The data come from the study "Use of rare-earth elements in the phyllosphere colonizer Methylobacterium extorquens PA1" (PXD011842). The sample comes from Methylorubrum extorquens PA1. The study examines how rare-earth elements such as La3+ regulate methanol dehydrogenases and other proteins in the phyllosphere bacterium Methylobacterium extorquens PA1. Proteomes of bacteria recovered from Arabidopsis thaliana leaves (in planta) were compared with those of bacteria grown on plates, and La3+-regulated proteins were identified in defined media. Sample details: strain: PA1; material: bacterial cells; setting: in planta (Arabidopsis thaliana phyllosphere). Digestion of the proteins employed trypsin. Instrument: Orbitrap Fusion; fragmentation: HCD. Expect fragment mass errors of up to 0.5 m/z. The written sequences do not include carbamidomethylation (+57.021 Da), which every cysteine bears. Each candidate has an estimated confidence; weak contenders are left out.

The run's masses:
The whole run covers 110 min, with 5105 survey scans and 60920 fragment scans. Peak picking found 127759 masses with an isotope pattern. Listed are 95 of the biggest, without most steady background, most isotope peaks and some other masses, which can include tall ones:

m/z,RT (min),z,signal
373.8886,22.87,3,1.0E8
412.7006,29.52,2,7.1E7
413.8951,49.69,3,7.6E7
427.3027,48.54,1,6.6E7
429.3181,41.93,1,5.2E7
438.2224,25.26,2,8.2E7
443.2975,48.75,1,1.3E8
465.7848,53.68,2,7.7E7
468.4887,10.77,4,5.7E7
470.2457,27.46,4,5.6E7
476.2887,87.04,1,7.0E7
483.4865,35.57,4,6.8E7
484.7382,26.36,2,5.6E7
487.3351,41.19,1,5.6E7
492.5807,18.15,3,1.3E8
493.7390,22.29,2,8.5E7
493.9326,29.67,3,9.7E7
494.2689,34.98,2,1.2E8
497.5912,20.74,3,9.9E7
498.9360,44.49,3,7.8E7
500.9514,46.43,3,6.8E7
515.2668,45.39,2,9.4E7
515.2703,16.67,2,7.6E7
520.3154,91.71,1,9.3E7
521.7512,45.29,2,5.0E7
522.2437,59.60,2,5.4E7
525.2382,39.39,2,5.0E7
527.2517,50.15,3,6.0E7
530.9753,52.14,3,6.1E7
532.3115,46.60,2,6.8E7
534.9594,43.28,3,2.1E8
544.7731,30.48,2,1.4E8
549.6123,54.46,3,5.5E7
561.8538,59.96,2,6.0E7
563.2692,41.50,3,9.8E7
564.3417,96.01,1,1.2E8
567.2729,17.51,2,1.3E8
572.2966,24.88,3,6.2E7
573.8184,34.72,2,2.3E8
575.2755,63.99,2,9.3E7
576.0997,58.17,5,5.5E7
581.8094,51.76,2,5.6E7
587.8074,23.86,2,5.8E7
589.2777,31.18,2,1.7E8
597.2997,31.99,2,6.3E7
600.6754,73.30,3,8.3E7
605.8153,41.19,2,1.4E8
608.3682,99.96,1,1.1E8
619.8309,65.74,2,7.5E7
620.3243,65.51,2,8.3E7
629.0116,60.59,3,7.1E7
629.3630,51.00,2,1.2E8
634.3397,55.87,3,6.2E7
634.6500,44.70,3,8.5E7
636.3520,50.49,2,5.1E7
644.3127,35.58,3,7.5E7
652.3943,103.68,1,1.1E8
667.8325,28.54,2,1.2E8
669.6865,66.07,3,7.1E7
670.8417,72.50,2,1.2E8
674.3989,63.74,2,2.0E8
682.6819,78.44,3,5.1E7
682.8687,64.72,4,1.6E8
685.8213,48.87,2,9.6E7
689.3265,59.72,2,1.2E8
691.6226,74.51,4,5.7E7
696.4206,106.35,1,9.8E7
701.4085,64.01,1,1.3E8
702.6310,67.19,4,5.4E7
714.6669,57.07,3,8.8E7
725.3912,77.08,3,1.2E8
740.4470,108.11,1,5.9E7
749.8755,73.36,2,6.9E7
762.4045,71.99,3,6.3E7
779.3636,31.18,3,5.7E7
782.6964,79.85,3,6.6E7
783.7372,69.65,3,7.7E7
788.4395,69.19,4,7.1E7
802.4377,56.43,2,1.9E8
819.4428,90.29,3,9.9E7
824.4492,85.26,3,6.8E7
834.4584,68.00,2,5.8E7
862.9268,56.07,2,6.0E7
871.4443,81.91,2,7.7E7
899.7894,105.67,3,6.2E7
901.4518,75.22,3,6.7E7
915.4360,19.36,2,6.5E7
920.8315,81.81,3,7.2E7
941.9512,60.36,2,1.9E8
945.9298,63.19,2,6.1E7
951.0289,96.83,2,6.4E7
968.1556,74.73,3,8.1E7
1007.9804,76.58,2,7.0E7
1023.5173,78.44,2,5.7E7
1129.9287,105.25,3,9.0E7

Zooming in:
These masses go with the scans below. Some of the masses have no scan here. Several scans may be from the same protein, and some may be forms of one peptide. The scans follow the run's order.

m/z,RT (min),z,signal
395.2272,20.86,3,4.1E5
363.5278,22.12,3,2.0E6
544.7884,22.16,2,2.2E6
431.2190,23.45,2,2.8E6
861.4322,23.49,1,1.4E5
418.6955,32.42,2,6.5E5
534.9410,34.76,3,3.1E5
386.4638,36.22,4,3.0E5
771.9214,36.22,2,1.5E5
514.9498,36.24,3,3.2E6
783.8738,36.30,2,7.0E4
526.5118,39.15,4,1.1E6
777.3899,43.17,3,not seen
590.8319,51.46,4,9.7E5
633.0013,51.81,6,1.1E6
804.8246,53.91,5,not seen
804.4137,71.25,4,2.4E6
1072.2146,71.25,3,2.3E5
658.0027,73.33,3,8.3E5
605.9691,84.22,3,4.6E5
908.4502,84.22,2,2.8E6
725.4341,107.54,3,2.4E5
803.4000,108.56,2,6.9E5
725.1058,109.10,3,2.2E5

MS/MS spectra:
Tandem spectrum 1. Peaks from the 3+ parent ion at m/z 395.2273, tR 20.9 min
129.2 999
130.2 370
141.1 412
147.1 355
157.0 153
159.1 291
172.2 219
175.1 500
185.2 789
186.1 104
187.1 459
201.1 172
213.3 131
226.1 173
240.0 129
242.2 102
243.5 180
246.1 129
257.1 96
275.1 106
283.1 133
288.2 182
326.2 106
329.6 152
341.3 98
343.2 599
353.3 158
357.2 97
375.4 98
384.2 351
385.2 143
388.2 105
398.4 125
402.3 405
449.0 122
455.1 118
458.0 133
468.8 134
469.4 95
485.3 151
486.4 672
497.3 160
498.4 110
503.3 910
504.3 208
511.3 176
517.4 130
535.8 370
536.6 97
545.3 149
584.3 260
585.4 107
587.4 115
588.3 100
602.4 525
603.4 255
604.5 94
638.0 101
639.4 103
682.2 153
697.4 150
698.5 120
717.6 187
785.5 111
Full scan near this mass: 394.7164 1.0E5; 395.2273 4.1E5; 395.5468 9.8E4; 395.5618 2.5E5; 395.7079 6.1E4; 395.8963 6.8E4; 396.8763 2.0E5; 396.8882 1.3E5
Peaks accounted for: y1-H2O 129.2, y1 147.1, a2 185.2, b2 213.3, a3 242.2, y2 275.1, b7(2+) 341.3, y3 388.2, y8(2+) 458.0, y9(2+) 486.4, y4 503.3, y4 iso1 504.3, y10(2+) 535.8, y7 785.5
Best match: LVGEGPKDLQK [firm, 99%]
Protein: Phosphoglycerate mutase (TK0001_0671, A0A2N9AIZ5, Methylorubrum extorquens)

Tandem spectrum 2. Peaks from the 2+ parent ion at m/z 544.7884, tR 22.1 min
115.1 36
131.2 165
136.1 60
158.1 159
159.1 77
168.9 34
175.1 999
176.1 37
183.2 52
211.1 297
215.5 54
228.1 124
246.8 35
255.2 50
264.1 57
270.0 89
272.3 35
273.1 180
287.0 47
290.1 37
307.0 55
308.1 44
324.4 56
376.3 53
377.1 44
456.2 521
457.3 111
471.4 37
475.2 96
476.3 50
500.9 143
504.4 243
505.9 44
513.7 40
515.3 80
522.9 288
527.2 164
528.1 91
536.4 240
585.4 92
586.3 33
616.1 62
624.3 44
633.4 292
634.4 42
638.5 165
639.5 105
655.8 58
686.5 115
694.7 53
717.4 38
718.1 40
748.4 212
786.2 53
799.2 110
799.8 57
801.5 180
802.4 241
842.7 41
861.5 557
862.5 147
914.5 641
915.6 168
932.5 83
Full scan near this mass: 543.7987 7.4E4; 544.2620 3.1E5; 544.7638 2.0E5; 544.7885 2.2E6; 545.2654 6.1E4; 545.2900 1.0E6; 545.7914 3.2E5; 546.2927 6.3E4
Peaks accounted for: y1-NH3 158.1, y1 175.1, b2-NH3 211.1, b2 228.1, y2-H2O 272.3, y2-NH3 273.1, y2 290.1, b4 456.2, b4 iso1 457.3, y4 504.4, b5 585.4, b5 iso1 586.3, y5 633.4, y5 iso1 634.4, y6 748.4, y7 861.5, y7 iso1 862.5, b8 914.5, b8 iso1 915.6
Best match: ARLDETIDR [firm, 99%]
Protein: DUF3618 domain-containing protein (BK022_06145, A0A1S1PBI9, Methylorubrum extorquens)

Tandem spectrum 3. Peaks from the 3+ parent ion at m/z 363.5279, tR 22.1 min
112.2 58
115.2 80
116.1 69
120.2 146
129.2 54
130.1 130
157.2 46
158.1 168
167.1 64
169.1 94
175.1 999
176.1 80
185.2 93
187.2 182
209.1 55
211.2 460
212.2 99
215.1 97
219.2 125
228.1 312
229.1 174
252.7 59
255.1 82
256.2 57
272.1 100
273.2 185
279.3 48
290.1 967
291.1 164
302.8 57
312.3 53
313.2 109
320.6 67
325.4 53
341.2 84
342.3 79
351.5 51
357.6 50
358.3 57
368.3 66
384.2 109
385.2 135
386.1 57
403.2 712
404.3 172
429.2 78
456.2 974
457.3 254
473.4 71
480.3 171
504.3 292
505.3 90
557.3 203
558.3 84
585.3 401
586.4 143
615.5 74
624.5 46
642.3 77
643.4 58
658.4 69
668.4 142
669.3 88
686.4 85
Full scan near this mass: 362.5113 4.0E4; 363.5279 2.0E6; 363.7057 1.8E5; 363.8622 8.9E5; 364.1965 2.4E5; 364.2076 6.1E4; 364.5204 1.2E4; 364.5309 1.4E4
The same neutral mass as scan 2, at another charge and at about the same time. The peaks in common include scan 2's b2, b4, b5, y1, y2 and y4.
Peaks accounted for: y1-NH3 158.1, y1 175.1, b2 228.1, y4(2+) 252.7, y2-H2O 272.1, y2 290.1, a3 313.2, b3 341.2, y3-H2O 385.2, y3 403.2, y3 iso1 404.3, b4 456.2, b4 iso1 457.3, y4 504.3, y4 iso1 505.3, b5 585.3, b5 iso1 586.4, b6-H2O 668.4, b6 686.4
Best match: ARLDETIDR [firm, 99%]
Protein: DUF3618 domain-containing protein (BK022_06145, A0A1S1PBI9, Methylorubrum extorquens)

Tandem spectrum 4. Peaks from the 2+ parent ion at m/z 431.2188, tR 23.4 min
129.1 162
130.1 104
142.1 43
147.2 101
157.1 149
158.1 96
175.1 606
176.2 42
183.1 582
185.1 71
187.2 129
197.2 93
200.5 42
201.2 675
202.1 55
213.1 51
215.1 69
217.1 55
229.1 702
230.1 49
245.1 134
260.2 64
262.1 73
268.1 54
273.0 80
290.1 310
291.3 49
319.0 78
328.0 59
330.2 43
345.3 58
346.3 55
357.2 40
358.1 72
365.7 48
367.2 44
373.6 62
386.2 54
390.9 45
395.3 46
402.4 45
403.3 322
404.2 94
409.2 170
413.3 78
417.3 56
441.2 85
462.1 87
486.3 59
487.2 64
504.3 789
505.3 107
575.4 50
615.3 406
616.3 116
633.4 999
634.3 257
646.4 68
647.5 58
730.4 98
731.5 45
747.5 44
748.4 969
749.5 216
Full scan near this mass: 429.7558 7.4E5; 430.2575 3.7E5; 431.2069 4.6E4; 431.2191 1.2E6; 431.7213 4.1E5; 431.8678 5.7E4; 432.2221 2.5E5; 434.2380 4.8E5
Against scan 3, the neutral mass is about 227.14 Da lighter. The peaks in common include scan 3's y1, y2, y3 and y4. Shifted by that mass: scan 3's b4 to 229.1 (b2 here), b5 to 358.1 (b3 here).
Peaks accounted for: y1-H2O 157.1, y1 175.1, a2 201.2, b2 229.1, y2 290.1, a3 330.2, b3 358.1, y3-NH3 386.2, y3 403.3, y3 iso1 404.2, b4-H2O 441.2, y4-H2O 486.3, y4-NH3 487.2, y4 504.3, y4 iso1 505.3, y5 633.4, y5 iso1 634.3, y6-H2O 730.4, y6-H2O iso1 731.5, y6 748.4, y6 iso1 749.5
Best match: LDETIDR [firm, 99%]
Protein: DUF3618 domain-containing protein (BK022_06145, A0A1S1PBI9, Methylorubrum extorquens)

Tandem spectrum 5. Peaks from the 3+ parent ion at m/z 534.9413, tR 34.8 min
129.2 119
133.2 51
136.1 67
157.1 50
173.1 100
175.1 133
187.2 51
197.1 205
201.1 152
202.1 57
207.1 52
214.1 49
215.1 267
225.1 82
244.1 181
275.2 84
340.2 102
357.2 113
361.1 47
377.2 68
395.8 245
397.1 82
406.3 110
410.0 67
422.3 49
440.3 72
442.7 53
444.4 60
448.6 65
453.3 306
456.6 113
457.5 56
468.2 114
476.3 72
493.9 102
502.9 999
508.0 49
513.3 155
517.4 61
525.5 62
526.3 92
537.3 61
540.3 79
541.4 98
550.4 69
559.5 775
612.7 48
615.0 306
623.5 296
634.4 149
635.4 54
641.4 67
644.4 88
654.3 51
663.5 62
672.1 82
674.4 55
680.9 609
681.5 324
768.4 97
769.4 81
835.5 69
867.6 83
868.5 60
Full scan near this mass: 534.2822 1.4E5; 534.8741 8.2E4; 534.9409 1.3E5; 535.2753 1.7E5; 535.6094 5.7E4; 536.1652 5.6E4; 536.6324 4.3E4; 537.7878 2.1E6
Peaks accounted for: y1-H2O 157.1, y1 175.1, a2 215.1, b2-H2O 225.1, b3-H2O 340.2, y7(2+) 395.8, y8(2+) 453.3, b4-H2O 468.2, y9-H2O(2+) 493.9, y9(2+) 502.9, y10(2+) 559.5, y11(2+) 623.5, y6 634.4, y6 iso1 635.4, y12(2+) 680.9
Best match: EIDQIVDRGTATER [firm, 99%]
Protein: Reaction center protein M chain (pufM, A0AAX3WBB1, Methylorubrum extorquens)

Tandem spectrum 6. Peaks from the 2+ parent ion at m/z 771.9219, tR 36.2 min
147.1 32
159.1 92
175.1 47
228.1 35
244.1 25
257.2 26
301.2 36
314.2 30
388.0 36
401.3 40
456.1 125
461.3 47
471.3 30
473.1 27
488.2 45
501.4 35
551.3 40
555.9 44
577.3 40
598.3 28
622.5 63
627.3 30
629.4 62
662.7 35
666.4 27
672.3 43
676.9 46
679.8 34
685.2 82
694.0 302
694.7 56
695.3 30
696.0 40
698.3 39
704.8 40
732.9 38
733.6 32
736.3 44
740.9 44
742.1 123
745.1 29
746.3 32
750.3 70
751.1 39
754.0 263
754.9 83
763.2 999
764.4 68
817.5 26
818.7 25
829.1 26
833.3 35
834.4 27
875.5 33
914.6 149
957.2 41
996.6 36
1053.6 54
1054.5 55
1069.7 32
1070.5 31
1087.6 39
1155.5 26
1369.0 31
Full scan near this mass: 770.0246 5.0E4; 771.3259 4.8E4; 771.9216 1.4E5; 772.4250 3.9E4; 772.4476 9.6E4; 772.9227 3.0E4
Relative to scan 2, the neutral mass is about 454.27 Da heavier. Shared peaks include that scan's b2, b4, b8 and y1. Shifted by that mass: that scan's y5 to 1087.6 (y9 here).
Peaks accounted for: y1 175.1, b2 228.1, b4 456.1, y4 473.1, y5 629.4, b12(2+) 685.2, prec-H2O(2+) 763.2, b8 914.6, b9-NH3 1053.6, y9 1087.6
Best match: ARLDETIDRIQGR [good, 90%]
Protein: DUF3618 domain-containing protein (BK022_06145, A0A1S1PBI9, Methylorubrum extorquens)

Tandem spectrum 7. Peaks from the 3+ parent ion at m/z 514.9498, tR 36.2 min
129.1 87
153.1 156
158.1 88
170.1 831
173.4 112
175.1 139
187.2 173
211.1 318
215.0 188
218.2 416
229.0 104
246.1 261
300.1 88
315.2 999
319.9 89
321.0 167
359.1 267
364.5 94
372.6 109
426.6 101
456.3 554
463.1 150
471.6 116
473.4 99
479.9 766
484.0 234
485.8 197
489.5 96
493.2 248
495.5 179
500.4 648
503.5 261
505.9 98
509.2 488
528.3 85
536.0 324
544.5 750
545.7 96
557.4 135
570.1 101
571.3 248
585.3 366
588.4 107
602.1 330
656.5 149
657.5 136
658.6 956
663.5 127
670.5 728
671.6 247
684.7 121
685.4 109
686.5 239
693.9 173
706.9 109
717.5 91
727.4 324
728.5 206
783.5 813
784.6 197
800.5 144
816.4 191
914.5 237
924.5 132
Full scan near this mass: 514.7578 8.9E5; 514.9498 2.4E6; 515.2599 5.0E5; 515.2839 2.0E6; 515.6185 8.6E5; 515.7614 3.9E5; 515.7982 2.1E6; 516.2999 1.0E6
Same neutral mass as scan 6, at another charge and at about the same time. The peaks in common include that scan's b4, b8, y1 and y4.
Peaks accounted for: y1-NH3 158.1, y1 175.1, b2-NH3 211.1, y5(2+) 315.2, y6(2+) 372.6, b4 456.3, y4 473.4, y8(2+) 479.9, prec-H2O(3+) 509.2, b9(2+) 536.0, y9(2+) 544.5, b5 585.3, y10(2+) 602.1, b11(2+) 656.5, y11(2+) 658.6, b6 686.5, b8 914.5
Best match: ARLDETIDRIQGR [firm, 99%]
Protein: DUF3618 domain-containing protein (BK022_06145, A0A1S1PBI9, Methylorubrum extorquens)

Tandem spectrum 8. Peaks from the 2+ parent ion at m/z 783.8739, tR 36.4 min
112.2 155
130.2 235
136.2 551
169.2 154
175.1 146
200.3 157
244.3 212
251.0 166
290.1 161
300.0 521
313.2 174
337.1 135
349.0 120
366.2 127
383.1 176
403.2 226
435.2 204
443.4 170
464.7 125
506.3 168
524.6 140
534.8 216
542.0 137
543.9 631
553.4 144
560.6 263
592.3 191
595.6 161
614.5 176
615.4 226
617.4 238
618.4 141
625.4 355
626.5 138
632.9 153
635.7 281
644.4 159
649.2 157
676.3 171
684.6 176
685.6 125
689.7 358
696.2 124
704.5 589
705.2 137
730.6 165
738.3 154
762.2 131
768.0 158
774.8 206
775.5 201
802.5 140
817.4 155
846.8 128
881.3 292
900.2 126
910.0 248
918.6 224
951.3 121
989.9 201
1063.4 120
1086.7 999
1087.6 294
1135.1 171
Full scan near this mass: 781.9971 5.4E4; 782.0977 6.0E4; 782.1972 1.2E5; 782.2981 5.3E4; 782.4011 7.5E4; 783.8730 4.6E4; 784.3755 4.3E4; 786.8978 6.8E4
Peaks accounted for: immonium Y 136.2, y1 175.1, y11(2+) 543.9, y5 560.6, y6 617.4, y12(2+) 625.4, y7 704.5, y9 918.6, y11 1086.7, y11 iso1 1087.6
Best match: ETSYPATLSGGEAQR [firm, 99%]
Protein: ABC transporter ATP-binding protein (KEC54_03130, A0AAX3WGY2, Methylorubrum extorquens)

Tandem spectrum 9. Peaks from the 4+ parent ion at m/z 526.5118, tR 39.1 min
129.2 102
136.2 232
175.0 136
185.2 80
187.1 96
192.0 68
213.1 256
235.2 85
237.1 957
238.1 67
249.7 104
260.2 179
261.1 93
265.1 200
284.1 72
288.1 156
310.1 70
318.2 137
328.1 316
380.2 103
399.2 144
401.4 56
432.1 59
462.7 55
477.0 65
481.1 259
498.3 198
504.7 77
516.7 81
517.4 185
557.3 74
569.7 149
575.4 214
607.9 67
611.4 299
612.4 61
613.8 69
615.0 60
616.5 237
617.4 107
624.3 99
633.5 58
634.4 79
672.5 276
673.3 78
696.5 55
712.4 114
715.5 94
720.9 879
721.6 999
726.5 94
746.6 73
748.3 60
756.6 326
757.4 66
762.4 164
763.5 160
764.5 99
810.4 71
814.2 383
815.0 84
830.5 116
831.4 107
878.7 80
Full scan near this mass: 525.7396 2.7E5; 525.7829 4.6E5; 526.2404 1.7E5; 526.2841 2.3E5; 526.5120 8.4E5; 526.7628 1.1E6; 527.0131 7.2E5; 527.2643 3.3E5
Peaks accounted for: immonium Y 136.2, y1 175.0, a2 237.1, y4(2+) 249.7, b2 265.1, b3 380.2, y4 498.3, y5 611.4, y5 iso1 612.4, y17(3+) 613.8, y12(2+) 672.5, y13(2+) 720.9, y6 726.5, y14(2+) 756.6, y15(2+) 814.2
Best match: TYDPDAPGGRPLHDLPPER [firm, 99%]
Protein: DUF3618 domain-containing protein (BK022_06145, A0A1S1PBI9, Methylorubrum extorquens)

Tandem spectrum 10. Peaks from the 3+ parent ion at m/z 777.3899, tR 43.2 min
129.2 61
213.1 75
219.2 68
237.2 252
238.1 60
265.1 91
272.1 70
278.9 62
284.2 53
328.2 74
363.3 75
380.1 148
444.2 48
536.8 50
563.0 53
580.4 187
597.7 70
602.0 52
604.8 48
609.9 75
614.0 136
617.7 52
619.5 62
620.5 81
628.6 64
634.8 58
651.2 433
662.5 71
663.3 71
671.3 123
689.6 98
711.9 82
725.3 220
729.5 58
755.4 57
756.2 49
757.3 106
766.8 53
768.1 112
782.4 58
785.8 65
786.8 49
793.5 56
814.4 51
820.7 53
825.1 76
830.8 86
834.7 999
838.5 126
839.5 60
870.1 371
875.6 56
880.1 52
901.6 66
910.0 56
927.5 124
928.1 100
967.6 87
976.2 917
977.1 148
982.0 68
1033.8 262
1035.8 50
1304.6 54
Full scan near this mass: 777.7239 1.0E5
Compared with scan 9, this peptide measures about 227.13 Da heavier. Recurring here: scan 9's b2 and b3. Shifted by that mass, divided by the ion's charge: that scan's y4 to 725.3 (y6 here), y4(2+) to 363.3 (y6(2+) here), y5 to 838.5 (y7 here), y13(2+) to 834.7 (y15(2+) here), y14(2+) to 870.1 (y16(2+) here).
Peaks accounted for: a2 237.2, b2 265.1, y6(2+) 363.3, b3 380.1, y16(3+) 580.4, y11(2+) or y18(3+) 651.2, b6 663.3, b13(2+) or y19(3+) 689.6, y6 725.3, y13(2+) 757.3, y15(2+) 834.7, y7 838.5, y7 iso1 839.5, y16(2+) 870.1, y17(2+) 927.5, y18(2+) 976.2, y19(2+) 1033.8
Best match: TYDPDAPGGRPLHDLPPERQV [firm, 99%]
Protein: DUF3618 domain-containing protein (BK022_06145, A0A1S1PBI9, Methylorubrum extorquens)

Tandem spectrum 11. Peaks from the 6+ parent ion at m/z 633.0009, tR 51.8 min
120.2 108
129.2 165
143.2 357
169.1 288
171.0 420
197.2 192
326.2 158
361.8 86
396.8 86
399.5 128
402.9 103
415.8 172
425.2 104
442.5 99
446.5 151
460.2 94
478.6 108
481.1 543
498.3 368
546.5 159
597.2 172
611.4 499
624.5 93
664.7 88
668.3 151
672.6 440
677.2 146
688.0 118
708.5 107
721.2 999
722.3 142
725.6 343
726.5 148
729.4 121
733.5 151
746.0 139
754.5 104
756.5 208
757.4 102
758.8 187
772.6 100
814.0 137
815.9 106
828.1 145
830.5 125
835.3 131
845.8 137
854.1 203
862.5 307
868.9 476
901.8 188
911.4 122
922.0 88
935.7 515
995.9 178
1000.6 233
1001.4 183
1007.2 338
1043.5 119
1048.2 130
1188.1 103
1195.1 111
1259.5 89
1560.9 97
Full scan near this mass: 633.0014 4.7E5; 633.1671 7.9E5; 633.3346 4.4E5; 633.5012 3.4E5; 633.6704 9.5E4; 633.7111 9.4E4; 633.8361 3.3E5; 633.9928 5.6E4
Relative to scan 9, the neutral mass is about 1689.94 Da heavier. The peaks in common include that scan's y4, y5, y12(2+), y13(2+), y14(2+) and y15(2+).
Peaks accounted for: a2 143.2, b2 171.0, b9(2+) 446.5, y4 498.3, b11(2+) 546.5, y5 611.4, y18(3+) 668.3, y12(2+) 672.6, y13(2+) 721.2, y14(2+) 756.5, y15(2+) 814.0, y22(3+) 815.9, y16(2+) or y24-H2O(3+) 862.5, y25(3+) or b27-H2O(3+) 901.8, y28(3+) 1000.6, y21(2+) 1188.1
Best match: AVVPVEAKPVTVTGADRTYDPDAPGGRPLHDLPPER [firm, 99%]
Protein: DUF3618 domain-containing protein (BK022_06145, A0A1S1PBI9, Methylorubrum extorquens)

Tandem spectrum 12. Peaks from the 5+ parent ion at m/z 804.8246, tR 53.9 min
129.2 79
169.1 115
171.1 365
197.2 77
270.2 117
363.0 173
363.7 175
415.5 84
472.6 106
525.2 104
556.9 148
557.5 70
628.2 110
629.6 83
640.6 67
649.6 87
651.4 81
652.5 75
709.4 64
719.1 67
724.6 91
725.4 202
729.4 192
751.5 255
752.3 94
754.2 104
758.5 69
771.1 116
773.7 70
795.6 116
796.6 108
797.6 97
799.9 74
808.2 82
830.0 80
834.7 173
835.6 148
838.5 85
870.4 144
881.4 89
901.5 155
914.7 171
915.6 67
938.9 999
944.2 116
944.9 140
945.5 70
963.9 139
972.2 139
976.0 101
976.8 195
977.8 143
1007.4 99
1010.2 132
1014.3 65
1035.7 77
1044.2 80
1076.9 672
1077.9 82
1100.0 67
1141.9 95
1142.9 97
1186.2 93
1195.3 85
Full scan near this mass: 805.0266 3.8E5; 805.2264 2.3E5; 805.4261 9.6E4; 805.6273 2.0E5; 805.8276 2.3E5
Against scan 11, the neutral mass is about 227.12 Da heavier. Shared peaks include scan 11's b2. Moved by the same mass, divided by the ion's charge: scan 11's y4 to 725.4 (y6 here), y5 to 838.5 (y7 here), y13(2+) to 834.7 (y15(2+) here).
Peaks accounted for: b2 171.1, b3 270.2, y5 628.2, y6 725.4, y15(2+) 834.7, y7 838.5, b20(2+) 1035.7, y29(3+) 1044.2, b22(2+) 1141.9, y32(3+) 1142.9
Best match: AVVPVEAKPVTVTGADRTYDPDAPGGRPLHDLPPERQV [good, 90%]
Protein: DUF3618 domain-containing protein (BK022_06145, A0A1S1PBI9, Methylorubrum extorquens)

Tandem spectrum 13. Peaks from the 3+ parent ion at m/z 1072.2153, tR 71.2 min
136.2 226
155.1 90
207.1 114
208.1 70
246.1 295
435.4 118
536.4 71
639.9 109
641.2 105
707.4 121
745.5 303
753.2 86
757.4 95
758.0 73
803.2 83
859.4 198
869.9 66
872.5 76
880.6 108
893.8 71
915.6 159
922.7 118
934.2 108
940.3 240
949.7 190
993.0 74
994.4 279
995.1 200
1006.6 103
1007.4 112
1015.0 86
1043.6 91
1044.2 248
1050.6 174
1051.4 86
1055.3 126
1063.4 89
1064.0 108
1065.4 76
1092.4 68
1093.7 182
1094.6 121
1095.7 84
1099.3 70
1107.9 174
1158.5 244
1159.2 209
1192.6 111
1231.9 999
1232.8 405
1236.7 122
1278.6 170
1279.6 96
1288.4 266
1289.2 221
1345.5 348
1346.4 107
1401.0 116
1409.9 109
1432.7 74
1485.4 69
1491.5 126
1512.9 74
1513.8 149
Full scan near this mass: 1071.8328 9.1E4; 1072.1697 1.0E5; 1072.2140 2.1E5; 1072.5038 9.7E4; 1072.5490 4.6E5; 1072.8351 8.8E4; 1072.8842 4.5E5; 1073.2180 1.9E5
Peaks accounted for: immonium Y 136.2, a2 207.1, y2 246.1, y12(2+) 639.9, y7 745.5, y23(3+) 859.4, a7 872.5, y16(2+) 880.6, y9 915.6, y18(2+) or y26(3+) 994.4, y19(2+) 1043.6, y20(2+) 1107.9, y21(2+) 1158.5, y22(2+) 1231.9, y12 1278.6, y12 iso1 1279.6, y23(2+) 1288.4, y24(2+) 1345.5, b26(2+) 1485.4
Best match: AYYQNIFTQVQVRPVEPEHGIPISSDAR [good, 90%]
Protein: Reaction center protein M chain (pufM, A0AAX3WBB1, Methylorubrum extorquens)

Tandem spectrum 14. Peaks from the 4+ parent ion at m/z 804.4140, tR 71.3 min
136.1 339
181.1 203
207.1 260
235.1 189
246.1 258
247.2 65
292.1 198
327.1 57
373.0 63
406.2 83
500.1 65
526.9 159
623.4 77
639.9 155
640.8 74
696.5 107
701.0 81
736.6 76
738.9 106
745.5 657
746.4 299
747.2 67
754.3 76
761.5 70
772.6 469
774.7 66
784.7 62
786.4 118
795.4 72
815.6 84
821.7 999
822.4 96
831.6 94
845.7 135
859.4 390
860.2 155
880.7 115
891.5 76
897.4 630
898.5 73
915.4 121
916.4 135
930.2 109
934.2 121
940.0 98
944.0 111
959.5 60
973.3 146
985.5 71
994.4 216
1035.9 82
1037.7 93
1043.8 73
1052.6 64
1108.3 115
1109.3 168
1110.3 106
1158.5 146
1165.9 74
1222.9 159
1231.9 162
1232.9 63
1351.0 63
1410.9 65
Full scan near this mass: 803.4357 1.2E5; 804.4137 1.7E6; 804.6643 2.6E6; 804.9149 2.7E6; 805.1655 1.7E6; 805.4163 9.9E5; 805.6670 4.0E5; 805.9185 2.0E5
Same neutral mass as scan 13, at another charge and at about the same time. Recurring here: scan 13's y2, y7, y9, y16(2+), y19(2+), y21(2+), y22(2+) and y23(3+).
Peaks accounted for: immonium Y 136.1, y3(2+) 181.1, a2 207.1, b2 235.1, y2 246.1, y10(2+) 526.9, y20(3+) 738.9, y7 745.5, y7 iso1 746.4, y14(2+) 754.3, y21(3+) 772.6, b20(3+) 786.4, y22(3+) 821.7, y23(3+) 859.4, y16(2+) 880.7, y24(3+) 897.4, y9 915.4, y17(2+) 930.2, y25(3+) 940.0, y26(3+) or y18(2+) 994.4, y19(2+) 1043.8, y10 1052.6, y21(2+) 1158.5, y22(2+) 1231.9
Best match: AYYQNIFTQVQVRPVEPEHGIPISSDAR [firm, 99%]
Protein: Reaction center protein M chain (pufM, A0AAX3WBB1, Methylorubrum extorquens)

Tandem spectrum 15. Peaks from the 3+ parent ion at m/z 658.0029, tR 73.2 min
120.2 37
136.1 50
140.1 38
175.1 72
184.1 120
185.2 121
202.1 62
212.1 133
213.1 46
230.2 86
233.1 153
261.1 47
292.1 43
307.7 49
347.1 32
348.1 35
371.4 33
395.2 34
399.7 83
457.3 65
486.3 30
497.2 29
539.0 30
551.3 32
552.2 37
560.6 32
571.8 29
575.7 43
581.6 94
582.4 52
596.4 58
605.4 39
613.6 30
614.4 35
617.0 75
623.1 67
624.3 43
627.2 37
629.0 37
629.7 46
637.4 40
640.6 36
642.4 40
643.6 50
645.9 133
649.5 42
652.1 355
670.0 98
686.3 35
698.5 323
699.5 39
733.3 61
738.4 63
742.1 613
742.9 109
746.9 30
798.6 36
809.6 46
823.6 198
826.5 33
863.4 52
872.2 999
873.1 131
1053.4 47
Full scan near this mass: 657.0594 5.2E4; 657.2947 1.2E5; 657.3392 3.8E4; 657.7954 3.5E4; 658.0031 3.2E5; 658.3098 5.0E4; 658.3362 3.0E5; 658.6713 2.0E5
Peaks accounted for: immonium F 120.2, immonium Y 136.1, y1 175.1, a2 202.1, b2-H2O 212.1, b2 230.2, y7(2+) 399.7, y8(2+) 457.3, y15(3+) 581.6, prec-H2O(3+) 652.1, y11(2+) 670.0, y12(2+) 698.5, y13(2+) 742.1, y7 798.6, y14(2+) 823.6, y15(2+) 872.2
Best match: QTPYSGFYDDALLAVRR [firm, 99%]
Protein: DUF3618 domain-containing protein (BK022_06145, A0A1S1PBI9, Methylorubrum extorquens)

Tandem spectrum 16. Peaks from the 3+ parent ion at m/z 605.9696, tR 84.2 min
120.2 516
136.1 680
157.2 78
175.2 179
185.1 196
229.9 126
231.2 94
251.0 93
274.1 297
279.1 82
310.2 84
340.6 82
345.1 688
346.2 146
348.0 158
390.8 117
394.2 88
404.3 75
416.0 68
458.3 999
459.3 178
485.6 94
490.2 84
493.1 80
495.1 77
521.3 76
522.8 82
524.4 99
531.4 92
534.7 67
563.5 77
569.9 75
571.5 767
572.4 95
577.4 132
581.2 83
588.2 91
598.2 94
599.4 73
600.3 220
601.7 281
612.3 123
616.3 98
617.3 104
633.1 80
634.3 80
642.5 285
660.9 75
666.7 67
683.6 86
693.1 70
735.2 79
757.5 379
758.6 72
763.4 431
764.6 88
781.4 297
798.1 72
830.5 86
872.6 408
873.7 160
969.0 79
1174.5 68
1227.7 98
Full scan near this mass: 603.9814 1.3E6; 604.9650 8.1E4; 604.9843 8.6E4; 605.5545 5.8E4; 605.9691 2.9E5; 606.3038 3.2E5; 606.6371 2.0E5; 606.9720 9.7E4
Peaks accounted for: immonium F 120.2, immonium Y 136.1, y1-H2O 157.2, y1 175.2, y4(2+) or b2 229.9, y2 274.1, b3-NH3 310.2, y3 345.1, y4 458.3, y4 iso1 459.3, b4 490.2, b9-H2O(2+) 521.3, y5 571.5, y5 iso1 572.4, b5 577.4, b10(2+) 588.2, prec-H2O(3+) 600.3, b6-H2O 616.3, b6-NH3 617.3, y6 642.5, y7 757.5, y7 iso1 758.6, b7 781.4, y8 872.6, y8 iso1 873.7, b10 1174.5
Best match: QTPYSGFYDDALLAVR [firm, 99%]
Protein: DUF3618 domain-containing protein (BK022_06145, A0A1S1PBI9, Methylorubrum extorquens)

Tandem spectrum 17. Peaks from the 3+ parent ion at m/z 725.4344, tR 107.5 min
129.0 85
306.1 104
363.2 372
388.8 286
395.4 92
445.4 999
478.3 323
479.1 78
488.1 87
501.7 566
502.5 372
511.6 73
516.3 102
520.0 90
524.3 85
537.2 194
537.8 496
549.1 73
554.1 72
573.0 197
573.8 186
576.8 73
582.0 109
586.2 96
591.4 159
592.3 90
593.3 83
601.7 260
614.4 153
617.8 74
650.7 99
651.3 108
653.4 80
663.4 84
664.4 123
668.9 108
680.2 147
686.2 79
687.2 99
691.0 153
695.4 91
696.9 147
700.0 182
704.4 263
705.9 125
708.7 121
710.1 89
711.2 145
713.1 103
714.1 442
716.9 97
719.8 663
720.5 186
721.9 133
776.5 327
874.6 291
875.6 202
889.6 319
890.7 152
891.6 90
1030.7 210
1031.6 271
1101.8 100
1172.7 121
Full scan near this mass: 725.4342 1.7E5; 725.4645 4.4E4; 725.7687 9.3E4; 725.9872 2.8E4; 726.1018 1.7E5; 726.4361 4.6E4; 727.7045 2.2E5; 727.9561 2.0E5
Peaks accounted for: y3 363.2, b7(2+) 388.8, b8(2+) 445.4, y4 478.3, y4 iso1 479.1, b9(2+) 501.7, b10(2+) 537.8, b11(2+) 573.0, y5 591.4, b12(2+) 601.7, b13(2+) 651.3, b6 663.4, y14(2+) 700.0, y6 704.4, prec-H2O(3+) 719.8, b7 776.5, y8 874.6, y8 iso1 875.6, b8 889.6, b8 iso1 890.7, y10 1030.7, y11 1101.8, y12 1172.7
Best match: RNPVPVLLIAAGVGLLLN(deam)GMR [firm, 99%]
Protein: DUF3618 domain-containing protein (BK022_06145, A0A1S1PBI9, Methylorubrum extorquens)

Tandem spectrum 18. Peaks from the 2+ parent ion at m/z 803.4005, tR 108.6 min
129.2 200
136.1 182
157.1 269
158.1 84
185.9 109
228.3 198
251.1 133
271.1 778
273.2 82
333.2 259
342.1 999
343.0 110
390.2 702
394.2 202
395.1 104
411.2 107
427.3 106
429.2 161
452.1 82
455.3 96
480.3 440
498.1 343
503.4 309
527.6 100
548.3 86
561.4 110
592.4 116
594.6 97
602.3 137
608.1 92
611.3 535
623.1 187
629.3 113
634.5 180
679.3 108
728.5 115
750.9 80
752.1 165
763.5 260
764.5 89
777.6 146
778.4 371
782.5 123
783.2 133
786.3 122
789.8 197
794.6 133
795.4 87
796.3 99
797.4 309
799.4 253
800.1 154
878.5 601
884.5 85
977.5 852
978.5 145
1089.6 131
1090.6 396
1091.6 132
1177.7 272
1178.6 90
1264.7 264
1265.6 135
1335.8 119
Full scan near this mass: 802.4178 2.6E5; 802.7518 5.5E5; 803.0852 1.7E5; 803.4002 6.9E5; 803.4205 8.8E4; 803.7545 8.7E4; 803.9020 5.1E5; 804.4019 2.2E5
Peaks accounted for: a1 129.2, b1 157.1, y2-H2O 228.3, b2 271.1, y3 333.2, b3 342.1, y4 390.2, b4-H2O 411.2, b4 429.2, b5-H2O 498.1, y5 503.4, b6-H2O 611.3, b6 629.3, y6 634.5, b7 728.5, y7 763.5, y7 iso1 764.5, prec-H2O(2+) 794.6, y8 878.5, y9 977.5, y9 iso1 978.5, y10 1090.6, y10 iso1 1091.6, y11 1177.7, y11 iso1 1178.6, y12 1264.7, y12 iso1 1265.6, y13 1335.8
Best match: (carb)-LNASSLVDEMLGSAR [good, 90%]
Protein: DUF3618 domain-containing protein (BK022_06145, A0A1S1PBI9, Methylorubrum extorquens)

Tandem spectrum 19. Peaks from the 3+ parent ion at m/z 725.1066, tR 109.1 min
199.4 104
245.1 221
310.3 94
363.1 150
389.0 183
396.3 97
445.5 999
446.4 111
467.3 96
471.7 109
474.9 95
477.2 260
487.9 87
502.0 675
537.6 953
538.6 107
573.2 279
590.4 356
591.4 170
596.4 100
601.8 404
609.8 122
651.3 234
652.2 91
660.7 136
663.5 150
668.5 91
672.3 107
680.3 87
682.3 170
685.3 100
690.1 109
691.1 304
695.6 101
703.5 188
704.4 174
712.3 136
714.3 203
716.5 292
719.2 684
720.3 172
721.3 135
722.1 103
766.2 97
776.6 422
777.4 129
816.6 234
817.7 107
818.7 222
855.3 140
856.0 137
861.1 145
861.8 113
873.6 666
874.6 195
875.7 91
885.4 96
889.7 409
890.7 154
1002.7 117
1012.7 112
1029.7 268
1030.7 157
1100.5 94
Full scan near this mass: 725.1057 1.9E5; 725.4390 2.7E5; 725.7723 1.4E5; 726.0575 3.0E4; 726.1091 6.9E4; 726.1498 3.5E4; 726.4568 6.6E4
Compared with scan 17, the neutral mass is about 0.98 Da lighter. Shared peaks include scan 17's b7(2+), b8, b8(2+), b9(2+), b10(2+), b11(2+), b12(2+) and y3.
Peaks accounted for: y3 363.1, b7(2+) 389.0, b8(2+) 445.5, b4 467.3, y4 477.2, b9(2+) 502.0, b10(2+) 537.6, b11(2+) 573.2, y5 590.4, y5 iso1 591.4, b12(2+) 601.8, b6 663.5, y6 703.5, prec-H2O(3+) 719.2, b7 776.6, b7 iso1 777.4, y7 816.6, y7 iso1 817.7, y8 873.6, y8 iso1 874.6, b8 889.7, b8 iso1 890.7, b9 1002.7, y10-NH3 1012.7, y10 1029.7, y10 iso1 1030.7
Best match: RNPVPVLLIAAGVGLLLNGMR [firm, 99%]
Protein: DUF3618 domain-containing protein (BK022_06145, A0A1S1PBI9, Methylorubrum extorquens)

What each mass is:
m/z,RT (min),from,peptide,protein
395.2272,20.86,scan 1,LVGEGPKDLQK,Phosphoglycerate mutase (A0A2N9AIZ5)
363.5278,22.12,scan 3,ARLDETIDR,DUF3618 domain-containing protein (A0A1S1PBI9)
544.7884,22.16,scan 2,ARLDETIDR,DUF3618 domain-containing protein (A0A1S1PBI9)
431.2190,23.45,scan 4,LDETIDR,DUF3618 domain-containing protein (A0A1S1PBI9)
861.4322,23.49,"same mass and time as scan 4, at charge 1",LDETIDR,DUF3618 domain-containing protein (A0A1S1PBI9)
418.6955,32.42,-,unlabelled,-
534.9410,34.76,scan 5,EIDQIVDRGTATER,pufM
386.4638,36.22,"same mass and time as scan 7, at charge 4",ARLDETIDRIQGR,DUF3618 domain-containing protein (A0A1S1PBI9)
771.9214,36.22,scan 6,ARLDETIDRIQGR,DUF3618 domain-containing protein (A0A1S1PBI9)
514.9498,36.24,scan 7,ARLDETIDRIQGR,DUF3618 domain-containing protein (A0A1S1PBI9)
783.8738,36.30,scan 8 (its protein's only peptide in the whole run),ETSYPATLSGGEAQR,ABC transporter ATP-binding protein (A0AAX3WGY2) (rests on one peptide)
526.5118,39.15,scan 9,TYDPDAPGGRPLHDLPPER,DUF3618 domain-containing protein (A0A1S1PBI9)
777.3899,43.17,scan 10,TYDPDAPGGRPLHDLPPERQV,DUF3618 domain-containing protein (A0A1S1PBI9)
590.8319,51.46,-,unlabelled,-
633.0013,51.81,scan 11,AVVPVEAKPVTVTGADRTYDPDAPGGRPLHDLPPER,DUF3618 domain-containing protein (A0A1S1PBI9)
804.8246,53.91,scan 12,AVVPVEAKPVTVTGADRTYDPDAPGGRPLHDLPPERQV,DUF3618 domain-containing protein (A0A1S1PBI9)
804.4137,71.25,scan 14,AYYQNIFTQVQVRPVEPEHGIPISSDAR,pufM
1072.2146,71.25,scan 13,AYYQNIFTQVQVRPVEPEHGIPISSDAR,pufM
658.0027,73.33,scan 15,QTPYSGFYDDALLAVRR,DUF3618 domain-containing protein (A0A1S1PBI9)
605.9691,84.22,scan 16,QTPYSGFYDDALLAVR,DUF3618 domain-containing protein (A0A1S1PBI9)
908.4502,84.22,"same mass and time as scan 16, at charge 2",QTPYSGFYDDALLAVR,DUF3618 domain-containing protein (A0A1S1PBI9)
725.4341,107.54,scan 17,RNPVPVLLIAAGVGLLLN(deam)GMR,DUF3618 domain-containing protein (A0A1S1PBI9)
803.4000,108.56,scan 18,(carb)-LNASSLVDEMLGSAR,DUF3618 domain-containing protein (A0A1S1PBI9)
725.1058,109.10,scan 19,RNPVPVLLIAAGVGLLLNGMR,DUF3618 domain-containing protein (A0A1S1PBI9)

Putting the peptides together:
- Scans 2, 3, 4, 6, 7, 9, 10, 11, 12, 15, 16, 17, 18 and 19: 11 peptides of DUF3618 domain-containing protein (BK022_06145, A0A1S1PBI9, Methylorubrum extorquens). These scans cover residues 17-81 and 91-128 of its 128 residues.
- Scans 5, 13 and 14: 2 peptides of Reaction center protein M chain (pufM, A0AAX3WBB1, Methylorubrum extorquens). These scans cover residues 2-29 and 234-247 of its 325 residues.